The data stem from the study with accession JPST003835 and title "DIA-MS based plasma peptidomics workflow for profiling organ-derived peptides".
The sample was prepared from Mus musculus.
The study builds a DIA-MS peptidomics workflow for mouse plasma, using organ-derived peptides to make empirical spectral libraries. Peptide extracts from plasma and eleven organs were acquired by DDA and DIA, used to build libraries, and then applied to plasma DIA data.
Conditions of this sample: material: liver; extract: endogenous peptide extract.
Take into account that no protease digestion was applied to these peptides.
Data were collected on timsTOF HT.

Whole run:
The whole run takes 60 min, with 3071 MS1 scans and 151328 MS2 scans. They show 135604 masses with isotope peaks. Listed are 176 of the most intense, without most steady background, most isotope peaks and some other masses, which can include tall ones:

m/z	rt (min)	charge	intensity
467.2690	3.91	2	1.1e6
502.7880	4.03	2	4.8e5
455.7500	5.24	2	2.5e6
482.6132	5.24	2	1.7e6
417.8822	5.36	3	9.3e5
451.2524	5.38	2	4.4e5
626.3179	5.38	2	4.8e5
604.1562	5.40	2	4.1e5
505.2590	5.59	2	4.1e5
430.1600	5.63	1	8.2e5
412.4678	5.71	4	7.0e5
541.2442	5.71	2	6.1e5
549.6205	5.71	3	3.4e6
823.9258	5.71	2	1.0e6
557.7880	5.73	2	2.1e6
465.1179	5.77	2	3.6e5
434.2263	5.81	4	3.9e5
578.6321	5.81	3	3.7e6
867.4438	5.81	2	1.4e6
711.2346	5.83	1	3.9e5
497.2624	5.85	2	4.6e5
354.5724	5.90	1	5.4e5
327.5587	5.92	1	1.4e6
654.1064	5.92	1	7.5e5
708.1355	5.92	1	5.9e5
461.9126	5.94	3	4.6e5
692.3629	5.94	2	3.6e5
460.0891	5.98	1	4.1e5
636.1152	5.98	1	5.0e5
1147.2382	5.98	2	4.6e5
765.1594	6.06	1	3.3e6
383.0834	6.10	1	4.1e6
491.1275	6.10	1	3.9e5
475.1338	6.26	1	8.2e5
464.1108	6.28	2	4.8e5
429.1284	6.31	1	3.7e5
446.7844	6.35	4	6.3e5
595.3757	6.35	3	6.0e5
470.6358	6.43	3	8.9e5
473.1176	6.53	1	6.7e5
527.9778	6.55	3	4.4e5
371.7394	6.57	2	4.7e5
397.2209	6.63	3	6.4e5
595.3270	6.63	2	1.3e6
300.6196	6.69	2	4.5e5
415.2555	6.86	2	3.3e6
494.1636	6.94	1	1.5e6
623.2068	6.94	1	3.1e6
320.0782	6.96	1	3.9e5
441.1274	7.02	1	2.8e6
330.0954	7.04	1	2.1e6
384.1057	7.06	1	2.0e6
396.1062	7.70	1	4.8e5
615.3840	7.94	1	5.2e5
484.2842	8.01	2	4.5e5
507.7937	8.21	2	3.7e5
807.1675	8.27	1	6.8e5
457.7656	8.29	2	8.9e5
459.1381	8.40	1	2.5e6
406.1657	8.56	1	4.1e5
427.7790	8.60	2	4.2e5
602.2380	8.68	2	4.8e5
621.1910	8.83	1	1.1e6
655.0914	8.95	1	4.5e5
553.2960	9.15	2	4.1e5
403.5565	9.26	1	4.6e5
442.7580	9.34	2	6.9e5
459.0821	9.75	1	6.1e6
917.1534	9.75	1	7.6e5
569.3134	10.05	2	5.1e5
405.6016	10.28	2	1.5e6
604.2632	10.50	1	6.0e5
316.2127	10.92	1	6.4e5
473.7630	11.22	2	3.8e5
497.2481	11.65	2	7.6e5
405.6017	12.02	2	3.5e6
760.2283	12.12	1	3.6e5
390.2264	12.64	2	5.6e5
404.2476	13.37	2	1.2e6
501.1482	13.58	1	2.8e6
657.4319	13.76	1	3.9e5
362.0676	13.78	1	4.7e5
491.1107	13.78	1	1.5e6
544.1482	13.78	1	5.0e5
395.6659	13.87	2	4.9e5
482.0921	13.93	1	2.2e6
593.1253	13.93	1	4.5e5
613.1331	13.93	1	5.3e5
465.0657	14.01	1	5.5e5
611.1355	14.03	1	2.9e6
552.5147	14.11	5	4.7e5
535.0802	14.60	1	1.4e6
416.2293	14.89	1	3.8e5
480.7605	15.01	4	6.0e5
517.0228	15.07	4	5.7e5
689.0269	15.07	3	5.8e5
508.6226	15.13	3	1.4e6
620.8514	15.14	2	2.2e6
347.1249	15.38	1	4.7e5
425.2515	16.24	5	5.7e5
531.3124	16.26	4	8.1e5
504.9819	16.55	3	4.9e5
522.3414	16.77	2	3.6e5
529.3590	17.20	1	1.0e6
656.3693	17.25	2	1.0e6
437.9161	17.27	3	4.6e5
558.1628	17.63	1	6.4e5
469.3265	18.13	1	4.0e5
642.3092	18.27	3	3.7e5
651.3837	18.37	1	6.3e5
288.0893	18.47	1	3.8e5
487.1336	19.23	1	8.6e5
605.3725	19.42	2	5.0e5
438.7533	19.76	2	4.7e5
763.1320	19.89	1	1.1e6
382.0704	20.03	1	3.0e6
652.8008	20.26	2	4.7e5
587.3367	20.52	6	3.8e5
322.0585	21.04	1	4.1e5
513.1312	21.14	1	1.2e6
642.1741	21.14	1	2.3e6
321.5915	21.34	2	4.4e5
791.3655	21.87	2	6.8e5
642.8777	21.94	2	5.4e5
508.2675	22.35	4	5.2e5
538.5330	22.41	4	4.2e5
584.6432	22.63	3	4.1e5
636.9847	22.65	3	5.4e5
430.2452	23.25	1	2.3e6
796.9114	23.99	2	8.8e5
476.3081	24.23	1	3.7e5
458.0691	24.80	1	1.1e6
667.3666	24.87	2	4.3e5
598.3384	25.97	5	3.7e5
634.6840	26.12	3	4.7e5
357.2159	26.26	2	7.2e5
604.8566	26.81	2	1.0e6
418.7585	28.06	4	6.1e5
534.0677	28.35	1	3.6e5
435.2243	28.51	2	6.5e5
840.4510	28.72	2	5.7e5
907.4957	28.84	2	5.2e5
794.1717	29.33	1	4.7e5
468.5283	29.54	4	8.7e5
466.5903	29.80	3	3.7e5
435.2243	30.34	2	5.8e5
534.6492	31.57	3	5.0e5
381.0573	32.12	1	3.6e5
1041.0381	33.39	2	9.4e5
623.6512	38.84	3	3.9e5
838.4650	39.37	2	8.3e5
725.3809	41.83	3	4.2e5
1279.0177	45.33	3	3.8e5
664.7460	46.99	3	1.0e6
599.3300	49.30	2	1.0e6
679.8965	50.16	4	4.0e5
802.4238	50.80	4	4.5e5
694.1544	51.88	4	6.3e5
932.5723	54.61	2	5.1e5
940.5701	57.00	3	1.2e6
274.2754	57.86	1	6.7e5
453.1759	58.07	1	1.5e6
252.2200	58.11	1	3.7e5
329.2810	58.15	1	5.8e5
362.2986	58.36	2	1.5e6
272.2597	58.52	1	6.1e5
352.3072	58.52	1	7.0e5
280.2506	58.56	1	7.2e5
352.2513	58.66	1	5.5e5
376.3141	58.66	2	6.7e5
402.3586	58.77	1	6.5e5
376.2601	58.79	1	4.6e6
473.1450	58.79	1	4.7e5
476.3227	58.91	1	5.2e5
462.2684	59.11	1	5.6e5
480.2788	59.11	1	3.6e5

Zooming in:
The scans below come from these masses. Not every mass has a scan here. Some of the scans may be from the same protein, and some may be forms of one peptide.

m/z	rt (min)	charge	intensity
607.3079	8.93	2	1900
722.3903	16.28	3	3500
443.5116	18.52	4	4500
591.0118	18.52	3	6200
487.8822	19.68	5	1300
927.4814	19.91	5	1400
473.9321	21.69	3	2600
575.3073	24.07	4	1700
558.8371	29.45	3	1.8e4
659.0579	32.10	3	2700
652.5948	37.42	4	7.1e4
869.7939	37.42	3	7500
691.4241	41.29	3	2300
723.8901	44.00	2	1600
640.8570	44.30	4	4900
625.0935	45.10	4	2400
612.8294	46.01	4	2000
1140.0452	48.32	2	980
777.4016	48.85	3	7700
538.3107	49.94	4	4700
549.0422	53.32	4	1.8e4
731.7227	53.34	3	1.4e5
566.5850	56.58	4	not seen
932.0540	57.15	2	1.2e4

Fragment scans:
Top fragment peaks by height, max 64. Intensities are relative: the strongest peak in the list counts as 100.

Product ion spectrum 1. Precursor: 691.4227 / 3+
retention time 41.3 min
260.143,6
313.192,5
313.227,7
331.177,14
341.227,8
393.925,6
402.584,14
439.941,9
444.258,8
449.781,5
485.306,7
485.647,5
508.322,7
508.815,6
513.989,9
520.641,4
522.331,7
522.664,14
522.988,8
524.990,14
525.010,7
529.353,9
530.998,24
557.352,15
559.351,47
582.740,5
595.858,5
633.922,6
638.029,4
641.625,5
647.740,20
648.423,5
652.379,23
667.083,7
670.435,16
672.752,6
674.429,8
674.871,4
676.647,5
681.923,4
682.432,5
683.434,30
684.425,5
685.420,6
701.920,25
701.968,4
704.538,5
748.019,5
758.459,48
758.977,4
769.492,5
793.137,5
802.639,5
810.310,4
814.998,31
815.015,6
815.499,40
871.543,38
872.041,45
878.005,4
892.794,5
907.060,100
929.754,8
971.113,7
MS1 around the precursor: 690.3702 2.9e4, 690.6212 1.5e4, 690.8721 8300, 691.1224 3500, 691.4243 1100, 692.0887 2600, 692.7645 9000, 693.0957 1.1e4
What each peak is: [(652.379, "y(12)++"), (701.920, "y(13)++ +V"), (758.459, "y(14)++ +L"), (814.998, "y(15)++ +I"), (871.543, "y(16)++ +L"), (907.060, "y(17)++ +A"), (971.113, "y(18)++ +K"), (647.740, "y(18)+++"), (260.143, "b(2) +MK"), (331.177, "b(3) +A"), (444.258, "b(4) +L"), (557.352, "b(5) +I"), (670.435, "b(6) +L"), (769.492, "b(7) +V"), (815.499, "b(15)++"), (529.353, "a(5)"), (685.420, "precursor-H2O+++"), (313.227, "internal KAL"), (872.041, "y(16)++ 13C")]
Suggested sequence: MKALILVGGYGTRLRPLTL
Probability correct: 0.99
Protein: Mannose-1-phosphate guanylyltransferase catalytic subunit beta (Gmppb, Q8BTZ7)

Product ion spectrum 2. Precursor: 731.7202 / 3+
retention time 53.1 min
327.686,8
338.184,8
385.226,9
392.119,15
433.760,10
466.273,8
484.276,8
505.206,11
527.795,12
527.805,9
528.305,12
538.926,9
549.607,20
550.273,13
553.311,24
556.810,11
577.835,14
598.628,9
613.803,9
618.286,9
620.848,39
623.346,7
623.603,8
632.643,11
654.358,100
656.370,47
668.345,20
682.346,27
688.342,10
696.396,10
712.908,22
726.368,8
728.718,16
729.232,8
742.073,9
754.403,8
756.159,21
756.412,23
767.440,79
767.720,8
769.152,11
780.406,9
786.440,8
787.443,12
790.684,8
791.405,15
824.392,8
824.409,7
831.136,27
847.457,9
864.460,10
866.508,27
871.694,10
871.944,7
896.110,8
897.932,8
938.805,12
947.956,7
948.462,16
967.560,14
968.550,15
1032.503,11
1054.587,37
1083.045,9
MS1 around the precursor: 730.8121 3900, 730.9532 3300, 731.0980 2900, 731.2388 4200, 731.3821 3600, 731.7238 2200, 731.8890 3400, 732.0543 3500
What each peak is: [(726.368, "y(6)"), (613.803, "y(11)++"), (654.358, "b(5)"), (327.686, "b(5)++"), (767.440, "b(6) +I"), (866.508, "b(7) +V"), (433.760, "b(7)++"), (967.560, "b(8) +T"), (484.276, "b(8)++"), (620.848, "b(11)++ +CAV"), (847.457, "b(15)-NH3++")]
Suggested sequence: KAYKYIVTCAVVQRSPYGF
Probability correct: 0.90
Protein: Dynein light chain Tctex-type 3 (Dynlt3, P56387)

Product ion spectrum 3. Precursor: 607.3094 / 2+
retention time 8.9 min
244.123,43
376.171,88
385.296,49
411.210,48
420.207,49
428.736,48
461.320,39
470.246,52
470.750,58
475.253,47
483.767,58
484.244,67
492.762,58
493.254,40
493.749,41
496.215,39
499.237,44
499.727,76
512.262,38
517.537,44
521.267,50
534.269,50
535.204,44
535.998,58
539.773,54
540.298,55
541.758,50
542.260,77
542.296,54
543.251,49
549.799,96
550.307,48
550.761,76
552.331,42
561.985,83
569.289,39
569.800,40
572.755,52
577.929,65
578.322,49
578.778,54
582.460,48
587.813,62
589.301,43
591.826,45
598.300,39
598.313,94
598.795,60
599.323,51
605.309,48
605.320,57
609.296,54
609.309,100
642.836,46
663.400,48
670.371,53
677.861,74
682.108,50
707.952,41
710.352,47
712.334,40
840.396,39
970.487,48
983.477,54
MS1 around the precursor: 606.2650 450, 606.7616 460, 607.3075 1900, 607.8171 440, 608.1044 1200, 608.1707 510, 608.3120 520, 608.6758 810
What each peak is: [(376.171, "y(3) +EDL"), (605.309, "y(5) +TK"), (970.487, "y(8) +DHL"), (549.799, "y(9)++ +K"), (496.215, "b(4)"), (609.296, "b(5) +L"), (710.352, "b(6) +T"), (484.244, "b(8)++ +KE"), (541.758, "b(9)++ +D"), (411.210, "b(7)-NH3++"), (598.300, "precursor-H2O++"), (598.795, "precursor-NH3++")]
Suggested sequence: DKDHLTKEDL
Probability correct: 0.99
Protein: Protein S100-A10 (S100a10, P08207)

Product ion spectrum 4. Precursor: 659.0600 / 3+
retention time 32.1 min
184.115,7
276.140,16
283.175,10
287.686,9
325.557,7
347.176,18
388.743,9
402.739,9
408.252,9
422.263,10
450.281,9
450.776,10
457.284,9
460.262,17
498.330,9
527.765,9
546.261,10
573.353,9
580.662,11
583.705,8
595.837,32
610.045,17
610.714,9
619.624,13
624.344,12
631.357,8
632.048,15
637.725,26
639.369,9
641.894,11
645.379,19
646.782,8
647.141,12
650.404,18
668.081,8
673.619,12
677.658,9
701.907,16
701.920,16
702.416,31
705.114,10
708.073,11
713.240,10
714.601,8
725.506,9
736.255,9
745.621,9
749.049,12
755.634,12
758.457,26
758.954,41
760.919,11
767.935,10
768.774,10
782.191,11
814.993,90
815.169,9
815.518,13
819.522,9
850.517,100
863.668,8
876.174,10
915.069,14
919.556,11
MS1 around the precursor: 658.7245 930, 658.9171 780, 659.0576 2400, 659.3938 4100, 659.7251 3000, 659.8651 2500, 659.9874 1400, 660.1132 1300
Compared with scan 1, the neutral mass is about 97.09 Da lighter. Moved by the same mass: scan 1's b(4) to 347.176 (b(3) here), b(5) to 460.262 (b(4) here), b(6) to 573.353 (b(5) here).
What each peak is: [(457.284, "y(8)++"), (595.837, "y(11)++ +GGY"), (645.379, "y(12)++ +V"), (701.907, "y(13)++ +L"), (758.457, "y(14)++ +I"), (814.993, "y(15)++ +L"), (850.517, "y(16)++ +A"), (610.045, "y(17)+++ +K"), (276.140, "b(2) +M(ox)K"), (347.176, "b(3) +A"), (460.262, "b(4) +L"), (573.353, "b(5) +I"), (450.281, "b(9)++"), (283.175, "b(3)-CH4SO"), (919.556, "b(17)-H2O++"), (637.725, "precursor-CH4SO+++"), (758.954, "y(14)++ 13C")]
Suggested sequence: M(ox)KALILVGGYGTRLRPLT
Probability correct: 0.90
Protein: Mannose-1-phosphate guanylyltransferase catalytic subunit beta (Gmppb, Q8BTZ7)

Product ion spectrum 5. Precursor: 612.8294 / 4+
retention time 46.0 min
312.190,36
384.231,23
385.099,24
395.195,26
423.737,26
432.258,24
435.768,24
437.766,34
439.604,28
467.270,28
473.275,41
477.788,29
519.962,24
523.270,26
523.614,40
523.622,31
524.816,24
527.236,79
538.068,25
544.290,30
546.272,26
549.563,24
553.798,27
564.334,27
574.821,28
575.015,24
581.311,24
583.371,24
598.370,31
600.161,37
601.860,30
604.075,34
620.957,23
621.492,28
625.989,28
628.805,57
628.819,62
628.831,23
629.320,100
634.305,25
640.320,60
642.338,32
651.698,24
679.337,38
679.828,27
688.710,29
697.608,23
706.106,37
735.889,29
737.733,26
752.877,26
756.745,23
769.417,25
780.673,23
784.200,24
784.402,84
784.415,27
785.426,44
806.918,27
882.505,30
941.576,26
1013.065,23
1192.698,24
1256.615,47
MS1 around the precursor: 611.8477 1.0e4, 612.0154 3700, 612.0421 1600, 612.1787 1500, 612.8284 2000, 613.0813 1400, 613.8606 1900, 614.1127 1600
What each peak is: [(634.305, "y(5)"), (1256.615, "y(10)"), (628.819, "y(10)++"), (679.337, "y(11)++ +T"), (735.889, "y(12)++ +L"), (784.402, "y(13)++ +P"), (523.270, "y(13)+++"), (527.236, "b(4)"), (640.320, "b(5) +I"), (1192.698, "b(10)"), (312.190, "internal PLT")]
Suggested sequence: NHFQIKLPLTPPNWKSFLMH
Probability correct: 0.90
Protein: Cytidine monophosphate-N-acetylneuraminic acid hydroxylase (Cmah, Q61419)

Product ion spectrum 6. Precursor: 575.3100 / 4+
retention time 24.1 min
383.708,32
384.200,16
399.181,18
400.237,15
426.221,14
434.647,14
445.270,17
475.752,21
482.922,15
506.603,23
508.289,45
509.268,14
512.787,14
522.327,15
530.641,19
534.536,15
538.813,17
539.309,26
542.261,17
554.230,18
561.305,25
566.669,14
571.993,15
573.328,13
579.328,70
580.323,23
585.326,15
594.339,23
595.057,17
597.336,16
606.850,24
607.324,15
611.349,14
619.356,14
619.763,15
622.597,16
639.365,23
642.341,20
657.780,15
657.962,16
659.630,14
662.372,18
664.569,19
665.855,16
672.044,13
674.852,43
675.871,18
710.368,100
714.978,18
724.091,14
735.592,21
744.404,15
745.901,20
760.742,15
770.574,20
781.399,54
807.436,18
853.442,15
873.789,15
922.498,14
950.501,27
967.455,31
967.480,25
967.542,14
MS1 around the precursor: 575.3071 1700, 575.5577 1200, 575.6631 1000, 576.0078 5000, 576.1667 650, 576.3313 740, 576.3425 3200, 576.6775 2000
What each peak is: [(508.289, "y(4)"), (579.328, "y(5) +A"), (710.368, "y(6) +M"), (781.399, "y(7) +A"), (967.455, "y(9) +DA"), (674.852, "y(13)++"), (426.221, "b(7)++"), (950.501, "b(8) +V"), (475.752, "b(8)++"), (482.922, "b(13)+++"), (506.603, "b(14)+++ +A"), (665.855, "y(13)-H2O++"), (922.498, "a(8)")]
Suggested sequence: ISRNWHGVPGKVDAAMAGRIY
Probability correct: 0.90
Protein: Vitronectin (Vtn, P29788)

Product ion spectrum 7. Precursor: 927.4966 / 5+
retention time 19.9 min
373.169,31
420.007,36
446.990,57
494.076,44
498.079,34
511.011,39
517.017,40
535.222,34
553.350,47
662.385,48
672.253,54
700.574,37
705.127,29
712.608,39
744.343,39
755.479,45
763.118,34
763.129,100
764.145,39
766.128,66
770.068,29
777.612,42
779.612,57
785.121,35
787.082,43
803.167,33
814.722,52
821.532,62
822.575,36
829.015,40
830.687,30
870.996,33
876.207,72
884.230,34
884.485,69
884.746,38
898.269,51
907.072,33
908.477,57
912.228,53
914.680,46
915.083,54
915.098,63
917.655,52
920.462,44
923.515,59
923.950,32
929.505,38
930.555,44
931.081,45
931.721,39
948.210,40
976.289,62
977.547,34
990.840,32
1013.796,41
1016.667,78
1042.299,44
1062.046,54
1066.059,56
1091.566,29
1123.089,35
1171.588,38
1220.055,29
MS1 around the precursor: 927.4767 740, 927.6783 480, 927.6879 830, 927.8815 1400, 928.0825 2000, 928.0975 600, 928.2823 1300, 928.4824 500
What each peak is: no assignments
Suggested sequence: none found

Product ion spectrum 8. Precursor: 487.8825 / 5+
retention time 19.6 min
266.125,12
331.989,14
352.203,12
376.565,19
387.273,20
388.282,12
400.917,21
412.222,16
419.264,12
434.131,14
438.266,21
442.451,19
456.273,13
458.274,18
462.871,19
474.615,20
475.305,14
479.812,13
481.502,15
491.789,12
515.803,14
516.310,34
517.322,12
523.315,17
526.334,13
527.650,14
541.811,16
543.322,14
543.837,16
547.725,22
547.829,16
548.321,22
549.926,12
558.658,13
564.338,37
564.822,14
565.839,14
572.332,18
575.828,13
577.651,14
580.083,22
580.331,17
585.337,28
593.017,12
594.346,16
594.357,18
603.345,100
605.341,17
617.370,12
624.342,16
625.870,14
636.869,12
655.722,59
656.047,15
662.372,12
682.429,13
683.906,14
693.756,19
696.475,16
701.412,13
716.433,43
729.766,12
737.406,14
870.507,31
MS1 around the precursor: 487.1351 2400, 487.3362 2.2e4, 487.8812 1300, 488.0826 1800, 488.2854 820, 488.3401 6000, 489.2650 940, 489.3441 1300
What each peak is: [(387.273, "y(3) +LVR"), (516.310, "y(4) +E"), (603.345, "y(5) +S"), (716.433, "y(6) +L"), (515.803, "y(9)++ +DAK"), (580.331, "y(15)+++"), (585.337, "y(5)-H2O"), (624.342, "y(11)-NH3++"), (412.222, "internal PDAK"), (475.305, "internal KFKA")]
Suggested sequence: TEQLPKFKAKHPDAKLSELVR
Probability correct: 0.90
Protein: Transcription factor A, mitochondrial (Tfam, P40630)

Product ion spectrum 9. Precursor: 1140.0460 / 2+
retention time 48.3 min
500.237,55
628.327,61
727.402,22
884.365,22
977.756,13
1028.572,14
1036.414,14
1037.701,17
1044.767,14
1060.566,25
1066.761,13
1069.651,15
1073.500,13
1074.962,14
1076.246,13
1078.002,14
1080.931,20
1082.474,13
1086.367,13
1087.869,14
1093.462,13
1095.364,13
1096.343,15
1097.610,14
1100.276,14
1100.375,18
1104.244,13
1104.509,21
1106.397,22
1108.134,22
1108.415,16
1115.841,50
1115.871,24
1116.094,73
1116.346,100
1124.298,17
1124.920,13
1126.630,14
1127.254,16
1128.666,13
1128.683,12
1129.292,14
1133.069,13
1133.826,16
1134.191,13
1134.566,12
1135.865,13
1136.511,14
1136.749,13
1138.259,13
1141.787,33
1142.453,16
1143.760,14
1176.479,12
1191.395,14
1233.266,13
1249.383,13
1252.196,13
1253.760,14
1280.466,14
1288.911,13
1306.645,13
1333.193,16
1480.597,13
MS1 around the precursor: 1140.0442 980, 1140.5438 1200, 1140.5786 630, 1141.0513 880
What each peak is: [(500.237, "y(5)"), (628.327, "y(6) +K"), (727.402, "y(7) +V"), (1060.566, "y(10) +GYL"), (884.365, "b(7)"), (1073.500, "b(19)-H2O++")]
Suggested sequence: DEFDTYITFSGYLVKPASEP
Probability correct: 0.90
Protein: Complement C1q tumor necrosis factor-related protein 1 (C1qtnf1, Q9QXP7)

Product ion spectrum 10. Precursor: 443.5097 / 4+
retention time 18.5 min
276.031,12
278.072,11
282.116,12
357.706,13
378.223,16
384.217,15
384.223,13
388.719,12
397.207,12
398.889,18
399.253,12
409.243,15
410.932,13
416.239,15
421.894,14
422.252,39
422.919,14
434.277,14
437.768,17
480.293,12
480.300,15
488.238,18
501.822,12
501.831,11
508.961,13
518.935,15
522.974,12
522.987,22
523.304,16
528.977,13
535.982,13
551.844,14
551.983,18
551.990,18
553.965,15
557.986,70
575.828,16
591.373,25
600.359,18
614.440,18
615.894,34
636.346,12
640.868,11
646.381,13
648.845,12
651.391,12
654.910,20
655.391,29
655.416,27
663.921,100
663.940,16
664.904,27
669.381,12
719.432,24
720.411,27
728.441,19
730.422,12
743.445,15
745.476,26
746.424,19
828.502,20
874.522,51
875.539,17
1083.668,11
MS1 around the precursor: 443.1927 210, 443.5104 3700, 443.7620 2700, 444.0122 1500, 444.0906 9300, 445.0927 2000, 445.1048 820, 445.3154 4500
What each peak is: [(614.440, "y(5)"), (745.476, "y(6) +M"), (874.522, "y(7) +E"), (437.768, "y(7)++"), (663.921, "y(11)++"), (728.441, "y(12)++ +E"), (528.977, "y(13)+++ +E"), (557.986, "y(14)+++ +S"), (1083.668, "y(9)-H2O"), (654.910, "y(11)-H2O++"), (719.432, "y(12)-H2O++"), (655.416, "y(11)-H2O++ 13C")]
Suggested sequence: VSEEPKVKEMVRVLK
Probability correct: 0.99
Protein: Large ribosomal subunit protein uL10m (Mrpl10, Q3TBW2)

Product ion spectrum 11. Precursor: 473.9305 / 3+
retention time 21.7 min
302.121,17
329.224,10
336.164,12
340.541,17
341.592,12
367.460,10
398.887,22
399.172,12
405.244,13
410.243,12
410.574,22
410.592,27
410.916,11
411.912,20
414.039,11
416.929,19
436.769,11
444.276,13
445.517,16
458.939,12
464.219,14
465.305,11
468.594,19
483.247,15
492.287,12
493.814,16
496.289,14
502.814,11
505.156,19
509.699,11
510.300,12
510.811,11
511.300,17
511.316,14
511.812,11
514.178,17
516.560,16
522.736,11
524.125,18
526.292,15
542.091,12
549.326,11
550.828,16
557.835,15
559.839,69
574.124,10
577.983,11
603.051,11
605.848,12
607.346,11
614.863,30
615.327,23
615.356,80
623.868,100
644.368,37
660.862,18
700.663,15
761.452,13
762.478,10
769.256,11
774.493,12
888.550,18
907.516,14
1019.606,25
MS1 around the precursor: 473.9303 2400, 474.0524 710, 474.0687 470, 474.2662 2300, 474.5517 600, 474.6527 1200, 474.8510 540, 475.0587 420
What each peak is: [(1019.606, "y(8)"), (510.300, "y(8)++"), (340.541, "y(8)+++"), (559.839, "y(9)++ +V"), (623.868, "y(10)++ +Q"), (302.121, "b(2) +(ac)-MQ"), (615.327, "b(5) +VLT"), (644.368, "b(10)++"), (550.828, "y(9)-H2O++"), (614.863, "y(10)-H2O++"), (615.356, "y(10)-NH3++")]
Suggested sequence: (ac)-MQVLTKRYPKN
Probability correct: 0.75
Protein: Thyroid hormone-inducible hepatic protein (Thrsp, Q62264), if the peptide is right

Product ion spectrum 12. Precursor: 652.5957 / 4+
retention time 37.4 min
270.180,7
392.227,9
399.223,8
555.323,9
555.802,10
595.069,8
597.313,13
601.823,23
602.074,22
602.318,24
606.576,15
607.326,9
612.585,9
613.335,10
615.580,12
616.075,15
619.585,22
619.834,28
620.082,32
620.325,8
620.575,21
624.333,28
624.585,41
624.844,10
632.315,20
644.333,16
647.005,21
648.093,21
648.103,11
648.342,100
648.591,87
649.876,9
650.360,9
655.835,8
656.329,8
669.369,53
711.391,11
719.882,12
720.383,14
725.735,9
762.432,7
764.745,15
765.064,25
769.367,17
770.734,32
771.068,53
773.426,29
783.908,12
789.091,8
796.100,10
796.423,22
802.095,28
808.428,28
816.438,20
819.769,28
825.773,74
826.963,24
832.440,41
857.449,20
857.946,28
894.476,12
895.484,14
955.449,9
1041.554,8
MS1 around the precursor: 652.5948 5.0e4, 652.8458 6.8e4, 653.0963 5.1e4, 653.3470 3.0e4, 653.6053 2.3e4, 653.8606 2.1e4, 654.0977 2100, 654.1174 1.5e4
What each peak is: [(632.315, "y(6)"), (769.367, "y(7) +H"), (955.449, "y(8) +W"), (655.835, "y(11)++ +LLE"), (719.882, "y(12)++ +K"), (783.908, "y(13)++ +Q"), (857.449, "y(14)++ +F"), (647.005, "y(16)+++ +PQ"), (770.734, "y(19)+++ +TRN"), (808.428, "y(20)+++ +L"), (606.576, "y(20)++++"), (624.333, "y(21)++++ +A"), (399.223, "b(4)"), (555.323, "b(5) +R"), (669.369, "b(6) +N"), (894.476, "b(8) +PQ"), (1041.554, "b(9) +F"), (762.432, "b(13)++"), (826.963, "b(14)++ +E"), (711.391, "b(17)+++ +WHR"), (802.095, "b(20)+++ +ANS"), (825.773, "b(21)+++ +A"), (270.180, "a(3)"), (648.093, "precursor-H2O++++"), (648.342, "precursor-NH3++++"), (624.585, "y(21)++++ 13C"), (648.591, "precursor-NH3++++ 13C"), (720.383, "y(12)++ 13C"), (771.068, "y(19)+++ 13C"), (857.946, "y(14)++ 13C"), (895.484, "b(8) 13C")]
Suggested sequence: (ac)-AALTRNPQFQKLLEWHRANSAN
Probability correct: 0.99
Protein: Glucose-6-phosphate isomerase (Gpi, P06745)

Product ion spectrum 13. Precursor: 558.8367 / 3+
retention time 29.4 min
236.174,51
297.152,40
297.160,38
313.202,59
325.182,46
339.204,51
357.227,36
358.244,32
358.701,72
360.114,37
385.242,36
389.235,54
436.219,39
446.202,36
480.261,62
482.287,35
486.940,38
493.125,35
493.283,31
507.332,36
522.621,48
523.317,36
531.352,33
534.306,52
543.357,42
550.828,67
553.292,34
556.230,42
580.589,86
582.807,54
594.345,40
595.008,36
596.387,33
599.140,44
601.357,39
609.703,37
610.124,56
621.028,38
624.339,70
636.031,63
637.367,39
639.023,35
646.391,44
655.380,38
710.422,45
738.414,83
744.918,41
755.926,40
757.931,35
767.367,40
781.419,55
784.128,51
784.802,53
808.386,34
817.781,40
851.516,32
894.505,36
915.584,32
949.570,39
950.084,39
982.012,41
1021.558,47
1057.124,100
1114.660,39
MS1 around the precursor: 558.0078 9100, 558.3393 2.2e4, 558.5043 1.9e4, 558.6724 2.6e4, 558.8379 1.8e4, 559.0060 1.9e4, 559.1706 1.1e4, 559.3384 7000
What each peak is: no assignments
Suggested sequence: not identified

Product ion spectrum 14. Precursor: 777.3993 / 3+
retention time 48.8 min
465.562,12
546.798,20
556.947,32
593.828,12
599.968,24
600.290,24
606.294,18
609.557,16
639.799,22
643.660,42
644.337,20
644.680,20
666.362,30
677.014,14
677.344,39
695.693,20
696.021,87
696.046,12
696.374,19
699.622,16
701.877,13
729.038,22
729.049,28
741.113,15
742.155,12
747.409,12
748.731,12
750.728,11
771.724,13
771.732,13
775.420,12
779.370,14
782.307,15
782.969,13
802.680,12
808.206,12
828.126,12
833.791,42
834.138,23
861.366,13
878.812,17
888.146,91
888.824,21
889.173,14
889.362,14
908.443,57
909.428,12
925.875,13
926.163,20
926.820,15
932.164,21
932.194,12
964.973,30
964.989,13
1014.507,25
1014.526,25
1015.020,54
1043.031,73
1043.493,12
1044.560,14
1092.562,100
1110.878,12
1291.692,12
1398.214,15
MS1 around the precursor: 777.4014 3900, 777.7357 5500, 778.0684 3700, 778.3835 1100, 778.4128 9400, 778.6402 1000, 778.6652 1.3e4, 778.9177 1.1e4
What each peak is: [(639.799, "b(10)++"), (908.443, "b(15)++"), (964.989, "b(16)++ +L"), (1014.507, "b(17)++ +V"), (1043.031, "b(18)++ +G"), (1092.562, "b(19)++ +V"), (771.724, "precursor-NH3+++")]
Suggested sequence: SRYEEFMVHVPPITELVGVQ
Probability correct: 0.90
Protein: Fatty acid desaturase 6 (Fads6, Q80UG1)

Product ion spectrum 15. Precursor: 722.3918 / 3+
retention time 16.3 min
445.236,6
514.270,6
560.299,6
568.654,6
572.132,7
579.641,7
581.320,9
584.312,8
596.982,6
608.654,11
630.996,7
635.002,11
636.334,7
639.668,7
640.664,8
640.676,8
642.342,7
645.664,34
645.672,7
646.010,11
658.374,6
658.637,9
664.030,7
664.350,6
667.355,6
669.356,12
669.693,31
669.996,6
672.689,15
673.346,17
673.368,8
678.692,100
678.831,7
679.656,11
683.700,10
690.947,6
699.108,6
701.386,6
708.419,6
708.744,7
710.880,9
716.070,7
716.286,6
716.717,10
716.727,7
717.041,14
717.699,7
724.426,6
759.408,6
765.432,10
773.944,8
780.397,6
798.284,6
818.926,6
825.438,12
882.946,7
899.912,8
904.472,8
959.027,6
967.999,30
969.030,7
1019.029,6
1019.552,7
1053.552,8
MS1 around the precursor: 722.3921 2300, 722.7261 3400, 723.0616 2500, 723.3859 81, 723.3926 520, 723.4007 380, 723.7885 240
What each peak is: [(759.408, "b(12)++"), (967.999, "b(16)++"), (716.717, "precursor-NH3+++")]
Suggested sequence: RKAQEVTRKYQEMTGQVL
Probability correct: 0.60
Protein: Thyroid hormone-inducible hepatic protein (Thrsp, Q62264), if the peptide is right

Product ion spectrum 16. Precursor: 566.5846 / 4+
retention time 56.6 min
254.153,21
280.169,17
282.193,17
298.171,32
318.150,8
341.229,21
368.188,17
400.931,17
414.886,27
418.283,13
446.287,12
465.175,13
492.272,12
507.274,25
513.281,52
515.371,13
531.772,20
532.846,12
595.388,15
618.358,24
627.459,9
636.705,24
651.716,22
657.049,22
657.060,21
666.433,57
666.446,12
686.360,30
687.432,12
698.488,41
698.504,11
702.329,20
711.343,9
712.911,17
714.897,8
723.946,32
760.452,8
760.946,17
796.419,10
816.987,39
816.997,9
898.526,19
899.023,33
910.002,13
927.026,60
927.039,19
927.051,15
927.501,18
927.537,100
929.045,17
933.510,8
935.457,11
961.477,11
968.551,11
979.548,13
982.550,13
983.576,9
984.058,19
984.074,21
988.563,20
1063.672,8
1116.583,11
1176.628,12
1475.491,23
What each peak is: [(627.459, "y(5)"), (698.488, "y(6) +A"), (418.283, "y(7)++ +H"), (666.433, "y(12)++"), (723.946, "y(13)++ +D"), (816.987, "y(14)++ +W"), (898.526, "y(15)++ +Y"), (927.026, "y(16)++ +G"), (618.358, "y(16)+++"), (983.576, "y(17)++ +L"), (298.171, "b(3) +PVT"), (714.897, "b(13)++"), (280.169, "b(3)-H2O"), (341.229, "internal AIR"), (465.175, "internal YWD"), (899.023, "y(15)++ 13C"), (984.074, "y(17)++ 13C")]
Suggested sequence: PVTLGYWDIRGLGHAIRLLL
Probability correct: 0.90
Protein: Glutathione S-transferase Mu 6 (Gstm6, O35660)

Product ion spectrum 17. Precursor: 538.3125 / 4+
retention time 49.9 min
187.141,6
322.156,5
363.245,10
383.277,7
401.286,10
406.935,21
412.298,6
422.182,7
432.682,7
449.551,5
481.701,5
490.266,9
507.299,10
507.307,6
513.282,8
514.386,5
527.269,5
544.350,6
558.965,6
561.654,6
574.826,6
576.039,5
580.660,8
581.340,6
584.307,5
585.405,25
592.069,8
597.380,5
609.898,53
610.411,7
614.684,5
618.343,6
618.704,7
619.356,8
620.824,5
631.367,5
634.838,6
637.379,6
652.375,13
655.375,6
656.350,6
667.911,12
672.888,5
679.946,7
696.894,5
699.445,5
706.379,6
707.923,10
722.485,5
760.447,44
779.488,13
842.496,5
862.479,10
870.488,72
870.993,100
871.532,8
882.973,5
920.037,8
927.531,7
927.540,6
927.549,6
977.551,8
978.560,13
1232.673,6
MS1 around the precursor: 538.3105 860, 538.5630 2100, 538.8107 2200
Relative to scan 16, this peptide measures about 113.09 Da lighter. Shifted by that mass, divided by the ion's charge: scan 16's y(6) to 585.405 (y(5) here), y(12)++ to 609.898 (y(11)++ here), y(14)++ to 760.447 (y(13)++ here), y(16)++ to 870.488 (y(15)++ here), y(16)+++ to 580.660 (y(15)+++ here).
What each peak is: [(401.286, "y(3) +RLL"), (585.405, "y(5) +AI"), (779.488, "y(7) +GH"), (609.898, "y(11)++"), (406.935, "y(11)+++"), (760.447, "y(13)++ +WD"), (507.299, "y(13)+++"), (561.654, "y(14)+++ +Y"), (870.488, "y(15)++ +G"), (580.660, "y(15)+++"), (977.551, "y(17)++ +TL"), (383.277, "y(3)-H2O"), (620.824, "b(11)-H2O++"), (706.379, "b(13)-NH3++"), (870.993, "y(15)++ 13C")]
Suggested sequence: PVTLGYWDIRGLGHAIRLL
Probability correct: 0.90
Protein: Glutathione S-transferase Mu 6 (Gstm6, O35660)

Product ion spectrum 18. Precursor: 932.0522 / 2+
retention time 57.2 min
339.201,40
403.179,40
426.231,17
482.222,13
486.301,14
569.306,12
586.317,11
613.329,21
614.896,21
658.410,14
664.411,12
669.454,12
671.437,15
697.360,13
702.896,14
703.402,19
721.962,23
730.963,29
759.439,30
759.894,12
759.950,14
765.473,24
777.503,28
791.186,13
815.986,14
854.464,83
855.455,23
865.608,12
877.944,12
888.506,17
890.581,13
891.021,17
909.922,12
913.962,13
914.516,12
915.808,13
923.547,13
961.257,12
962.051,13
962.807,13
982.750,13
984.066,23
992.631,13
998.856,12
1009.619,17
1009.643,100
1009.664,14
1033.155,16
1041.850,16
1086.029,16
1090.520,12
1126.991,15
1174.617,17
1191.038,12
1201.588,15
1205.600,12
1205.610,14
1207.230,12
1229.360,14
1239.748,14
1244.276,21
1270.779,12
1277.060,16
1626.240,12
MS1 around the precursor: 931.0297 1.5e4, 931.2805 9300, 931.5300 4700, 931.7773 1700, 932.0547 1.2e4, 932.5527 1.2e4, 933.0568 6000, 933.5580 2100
What each peak is: [(669.454, "y(6)"), (1009.643, "y(9) +PSR"), (730.963, "y(13)++"), (403.179, "b(4)"), (854.464, "b(8)"), (702.896, "b(13)++"), (759.439, "b(14)++ +L"), (815.986, "b(15)++ +L"), (721.962, "y(13)-H2O++"), (765.473, "y(14)-H2O++"), (482.222, "b(5)-H2O"), (923.547, "precursor-NH3++"), (339.201, "internal PIQ"), (664.411, "internal PSRLPL"), (703.402, "b(13)++ 13C")]
Suggested sequence: (ac)-SSVSPIQIPSRLPLLLT
Probability correct: 0.90
Protein: Lon protease homolog 2, peroxisomal (Lonp2, Q9DBN5)

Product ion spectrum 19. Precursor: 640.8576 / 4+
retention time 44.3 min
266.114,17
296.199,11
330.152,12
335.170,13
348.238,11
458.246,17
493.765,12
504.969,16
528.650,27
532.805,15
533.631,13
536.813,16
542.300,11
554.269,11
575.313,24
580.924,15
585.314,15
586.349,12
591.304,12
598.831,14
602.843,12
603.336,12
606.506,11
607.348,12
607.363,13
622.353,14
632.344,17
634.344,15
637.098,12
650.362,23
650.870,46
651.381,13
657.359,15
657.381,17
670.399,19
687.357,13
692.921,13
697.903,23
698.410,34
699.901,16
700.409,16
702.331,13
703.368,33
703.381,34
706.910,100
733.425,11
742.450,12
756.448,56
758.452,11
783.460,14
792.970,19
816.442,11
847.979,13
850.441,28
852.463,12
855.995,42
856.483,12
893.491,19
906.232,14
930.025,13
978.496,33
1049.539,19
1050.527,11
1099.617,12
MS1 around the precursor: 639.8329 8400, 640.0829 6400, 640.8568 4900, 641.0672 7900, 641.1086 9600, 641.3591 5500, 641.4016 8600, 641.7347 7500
What each peak is: [(575.313, "y(5)"), (703.368, "y(6) +Q"), (850.441, "y(7) +F"), (978.496, "y(8) +Q"), (1049.539, "y(9) +A"), (493.765, "b(9)++"), (1099.617, "b(10) +I"), (650.362, "b(12)++ +LS"), (706.910, "b(13)++ +L"), (756.448, "b(14)++ +V"), (855.995, "b(16)++ +AQ"), (622.353, "y(11)-H2O++"), (697.903, "b(13)-H2O++"), (783.460, "b(15)-NH3++"), (698.410, "b(13)-H2O++ 13C")]
Suggested sequence: SKNIKASEQILSLVAQFQNNSKL
Probability correct: 0.90
Protein: Malonyl-CoA decarboxylase, mitochondrial (Mlycd, Q99J39)

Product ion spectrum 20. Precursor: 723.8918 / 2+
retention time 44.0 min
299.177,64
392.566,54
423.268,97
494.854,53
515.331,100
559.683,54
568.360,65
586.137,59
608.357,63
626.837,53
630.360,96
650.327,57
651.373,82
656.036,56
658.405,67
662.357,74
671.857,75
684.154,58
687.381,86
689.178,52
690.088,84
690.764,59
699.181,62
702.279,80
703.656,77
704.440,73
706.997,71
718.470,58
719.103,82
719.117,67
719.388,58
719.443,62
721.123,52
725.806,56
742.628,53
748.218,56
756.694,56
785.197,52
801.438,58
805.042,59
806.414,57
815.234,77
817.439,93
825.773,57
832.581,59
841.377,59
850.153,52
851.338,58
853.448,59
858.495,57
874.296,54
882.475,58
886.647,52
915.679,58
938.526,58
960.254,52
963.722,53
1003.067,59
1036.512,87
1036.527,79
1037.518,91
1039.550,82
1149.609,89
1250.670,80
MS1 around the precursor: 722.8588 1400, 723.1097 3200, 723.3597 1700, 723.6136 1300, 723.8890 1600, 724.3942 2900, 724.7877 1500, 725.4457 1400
What each peak is: [(515.331, "y(5)"), (630.360, "y(6) +D"), (1036.527, "y(9) +GYW"), (1149.609, "y(10) +L"), (1250.670, "y(11) +T"), (817.439, "b(7)")]
Suggested sequence: PVTLGYWDIRGLG
Probability correct: 0.90
Protein: Glutathione S-transferase Mu 6 (Gstm6, O35660)

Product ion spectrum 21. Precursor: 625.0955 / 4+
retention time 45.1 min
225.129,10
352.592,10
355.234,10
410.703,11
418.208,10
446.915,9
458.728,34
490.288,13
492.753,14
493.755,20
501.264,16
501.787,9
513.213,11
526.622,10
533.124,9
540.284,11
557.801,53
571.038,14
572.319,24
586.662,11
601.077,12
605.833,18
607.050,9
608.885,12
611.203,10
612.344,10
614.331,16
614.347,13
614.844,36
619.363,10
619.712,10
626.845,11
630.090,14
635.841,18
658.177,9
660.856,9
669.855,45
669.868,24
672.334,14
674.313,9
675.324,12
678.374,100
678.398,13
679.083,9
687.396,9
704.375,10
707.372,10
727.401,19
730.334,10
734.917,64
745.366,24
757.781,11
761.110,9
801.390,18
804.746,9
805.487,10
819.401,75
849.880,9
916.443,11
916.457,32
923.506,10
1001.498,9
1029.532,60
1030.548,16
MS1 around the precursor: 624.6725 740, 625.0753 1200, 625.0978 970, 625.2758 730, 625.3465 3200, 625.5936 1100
What each peak is: [(418.208, "y(3) +ERN"), (674.313, "y(5) +QQ"), (745.366, "y(6) +A"), (1001.498, "y(8) +QK"), (501.264, "y(8)++"), (557.801, "y(9)++ +L"), (614.347, "y(10)++ +L"), (678.374, "y(11)++ +Q"), (734.917, "y(12)++ +L"), (490.288, "y(12)+++"), (704.375, "b(6)"), (819.401, "b(7) +D"), (916.457, "b(8) +P"), (458.728, "b(8)++"), (1029.532, "b(9) +L"), (635.841, "b(11)++ +LQ"), (492.753, "y(8)-NH3++"), (605.833, "y(10)-NH3++"), (669.855, "y(11)-NH3++"), (572.319, "b(5)-NH3"), (801.390, "b(7)-H2O"), (626.845, "b(11)-H2O++"), (355.234, "internal LLQ")]
Suggested sequence: FALRTDDPLLQLLQKAQQERN
Probability correct: 0.99
Protein: m7GpppX diphosphatase (Dcps, Q9DAR7)

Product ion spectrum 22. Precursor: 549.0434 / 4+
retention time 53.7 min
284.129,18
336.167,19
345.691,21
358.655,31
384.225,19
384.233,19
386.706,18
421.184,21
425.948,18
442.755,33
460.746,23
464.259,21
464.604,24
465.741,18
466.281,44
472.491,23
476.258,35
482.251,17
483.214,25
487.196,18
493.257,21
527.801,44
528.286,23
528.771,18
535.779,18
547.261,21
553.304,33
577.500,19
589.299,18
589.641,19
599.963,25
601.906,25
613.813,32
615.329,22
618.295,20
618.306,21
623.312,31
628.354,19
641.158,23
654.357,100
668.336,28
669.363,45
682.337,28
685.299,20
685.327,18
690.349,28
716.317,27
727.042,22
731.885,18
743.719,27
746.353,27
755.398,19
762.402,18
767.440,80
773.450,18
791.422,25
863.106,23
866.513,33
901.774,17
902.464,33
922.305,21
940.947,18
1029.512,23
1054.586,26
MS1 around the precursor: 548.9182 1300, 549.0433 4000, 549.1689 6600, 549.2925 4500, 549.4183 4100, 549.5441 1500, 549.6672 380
Same neutral mass as scan 2, at another charge. Recurring here: that scan's b(5), b(6), b(7) and y(11)++.
What each peak is: [(483.214, "y(4)"), (613.813, "y(11)++"), (654.357, "b(5)"), (767.440, "b(6) +I"), (384.225, "b(6)++"), (866.513, "b(7) +V"), (535.779, "b(9)++ +TC")]
Suggested sequence: KAYKYIVTCAVVQRSPYGF
Probability correct: 0.90
Protein: Dynein light chain Tctex-type 3 (Dynlt3, P56387)

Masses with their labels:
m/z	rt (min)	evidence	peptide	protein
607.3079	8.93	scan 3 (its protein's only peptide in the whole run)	DKDHLTKEDL	S100a10 (rests on one peptide)
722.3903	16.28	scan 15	RKAQEVTRKYQEMTGQVL (uncertain)	Thrsp, if the peptide is right
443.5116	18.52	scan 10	VSEEPKVKEMVRVLK	Mrpl10
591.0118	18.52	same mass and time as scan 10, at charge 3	VSEEPKVKEMVRVLK	Mrpl10
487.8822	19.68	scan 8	TEQLPKFKAKHPDAKLSELVR	Tfam
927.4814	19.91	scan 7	no label	-
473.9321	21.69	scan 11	(ac)-MQVLTKRYPKN (uncertain)	Thrsp, if the peptide is right
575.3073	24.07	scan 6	ISRNWHGVPGKVDAAMAGRIY	Vtn
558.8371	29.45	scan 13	no label	-
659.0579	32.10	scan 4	M(ox)KALILVGGYGTRLRPLT	Gmppb
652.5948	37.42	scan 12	(ac)-AALTRNPQFQKLLEWHRANSAN	Gpi
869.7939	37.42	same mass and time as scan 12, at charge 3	(ac)-AALTRNPQFQKLLEWHRANSAN	Gpi
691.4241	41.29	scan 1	MKALILVGGYGTRLRPLTL	Gmppb
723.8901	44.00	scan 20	PVTLGYWDIRGLG	Gstm6
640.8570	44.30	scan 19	SKNIKASEQILSLVAQFQNNSKL	Mlycd
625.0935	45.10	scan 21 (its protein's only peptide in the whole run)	FALRTDDPLLQLLQKAQQERN	Dcps (rests on one peptide)
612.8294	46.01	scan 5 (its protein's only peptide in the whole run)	NHFQIKLPLTPPNWKSFLMH	Cmah (rests on one peptide)
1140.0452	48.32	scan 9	DEFDTYITFSGYLVKPASEP	C1qtnf1
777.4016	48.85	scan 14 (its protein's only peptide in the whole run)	SRYEEFMVHVPPITELVGVQ	Fads6 (rests on one peptide)
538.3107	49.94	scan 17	PVTLGYWDIRGLGHAIRLL	Gstm6
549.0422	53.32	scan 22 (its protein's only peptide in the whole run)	KAYKYIVTCAVVQRSPYGF	Dynlt3 (rests on one peptide)
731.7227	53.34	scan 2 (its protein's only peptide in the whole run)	KAYKYIVTCAVVQRSPYGF	Dynlt3 (rests on one peptide)
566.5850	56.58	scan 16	PVTLGYWDIRGLGHAIRLLL	Gstm6
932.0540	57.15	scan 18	(ac)-SSVSPIQIPSRLPLLLT	Lonp2

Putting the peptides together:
- Scans 1 and 4: 2 peptides of Mannose-1-phosphate guanylyltransferase catalytic subunit beta (Gmppb, Q8BTZ7). These scans cover residues 1-19 of its 360 residues.
- Scans 16, 17 and 20: 3 peptides of Glutathione S-transferase Mu 6 (Gstm6, O35660). These scans cover residues 2-21 of its 218 residues.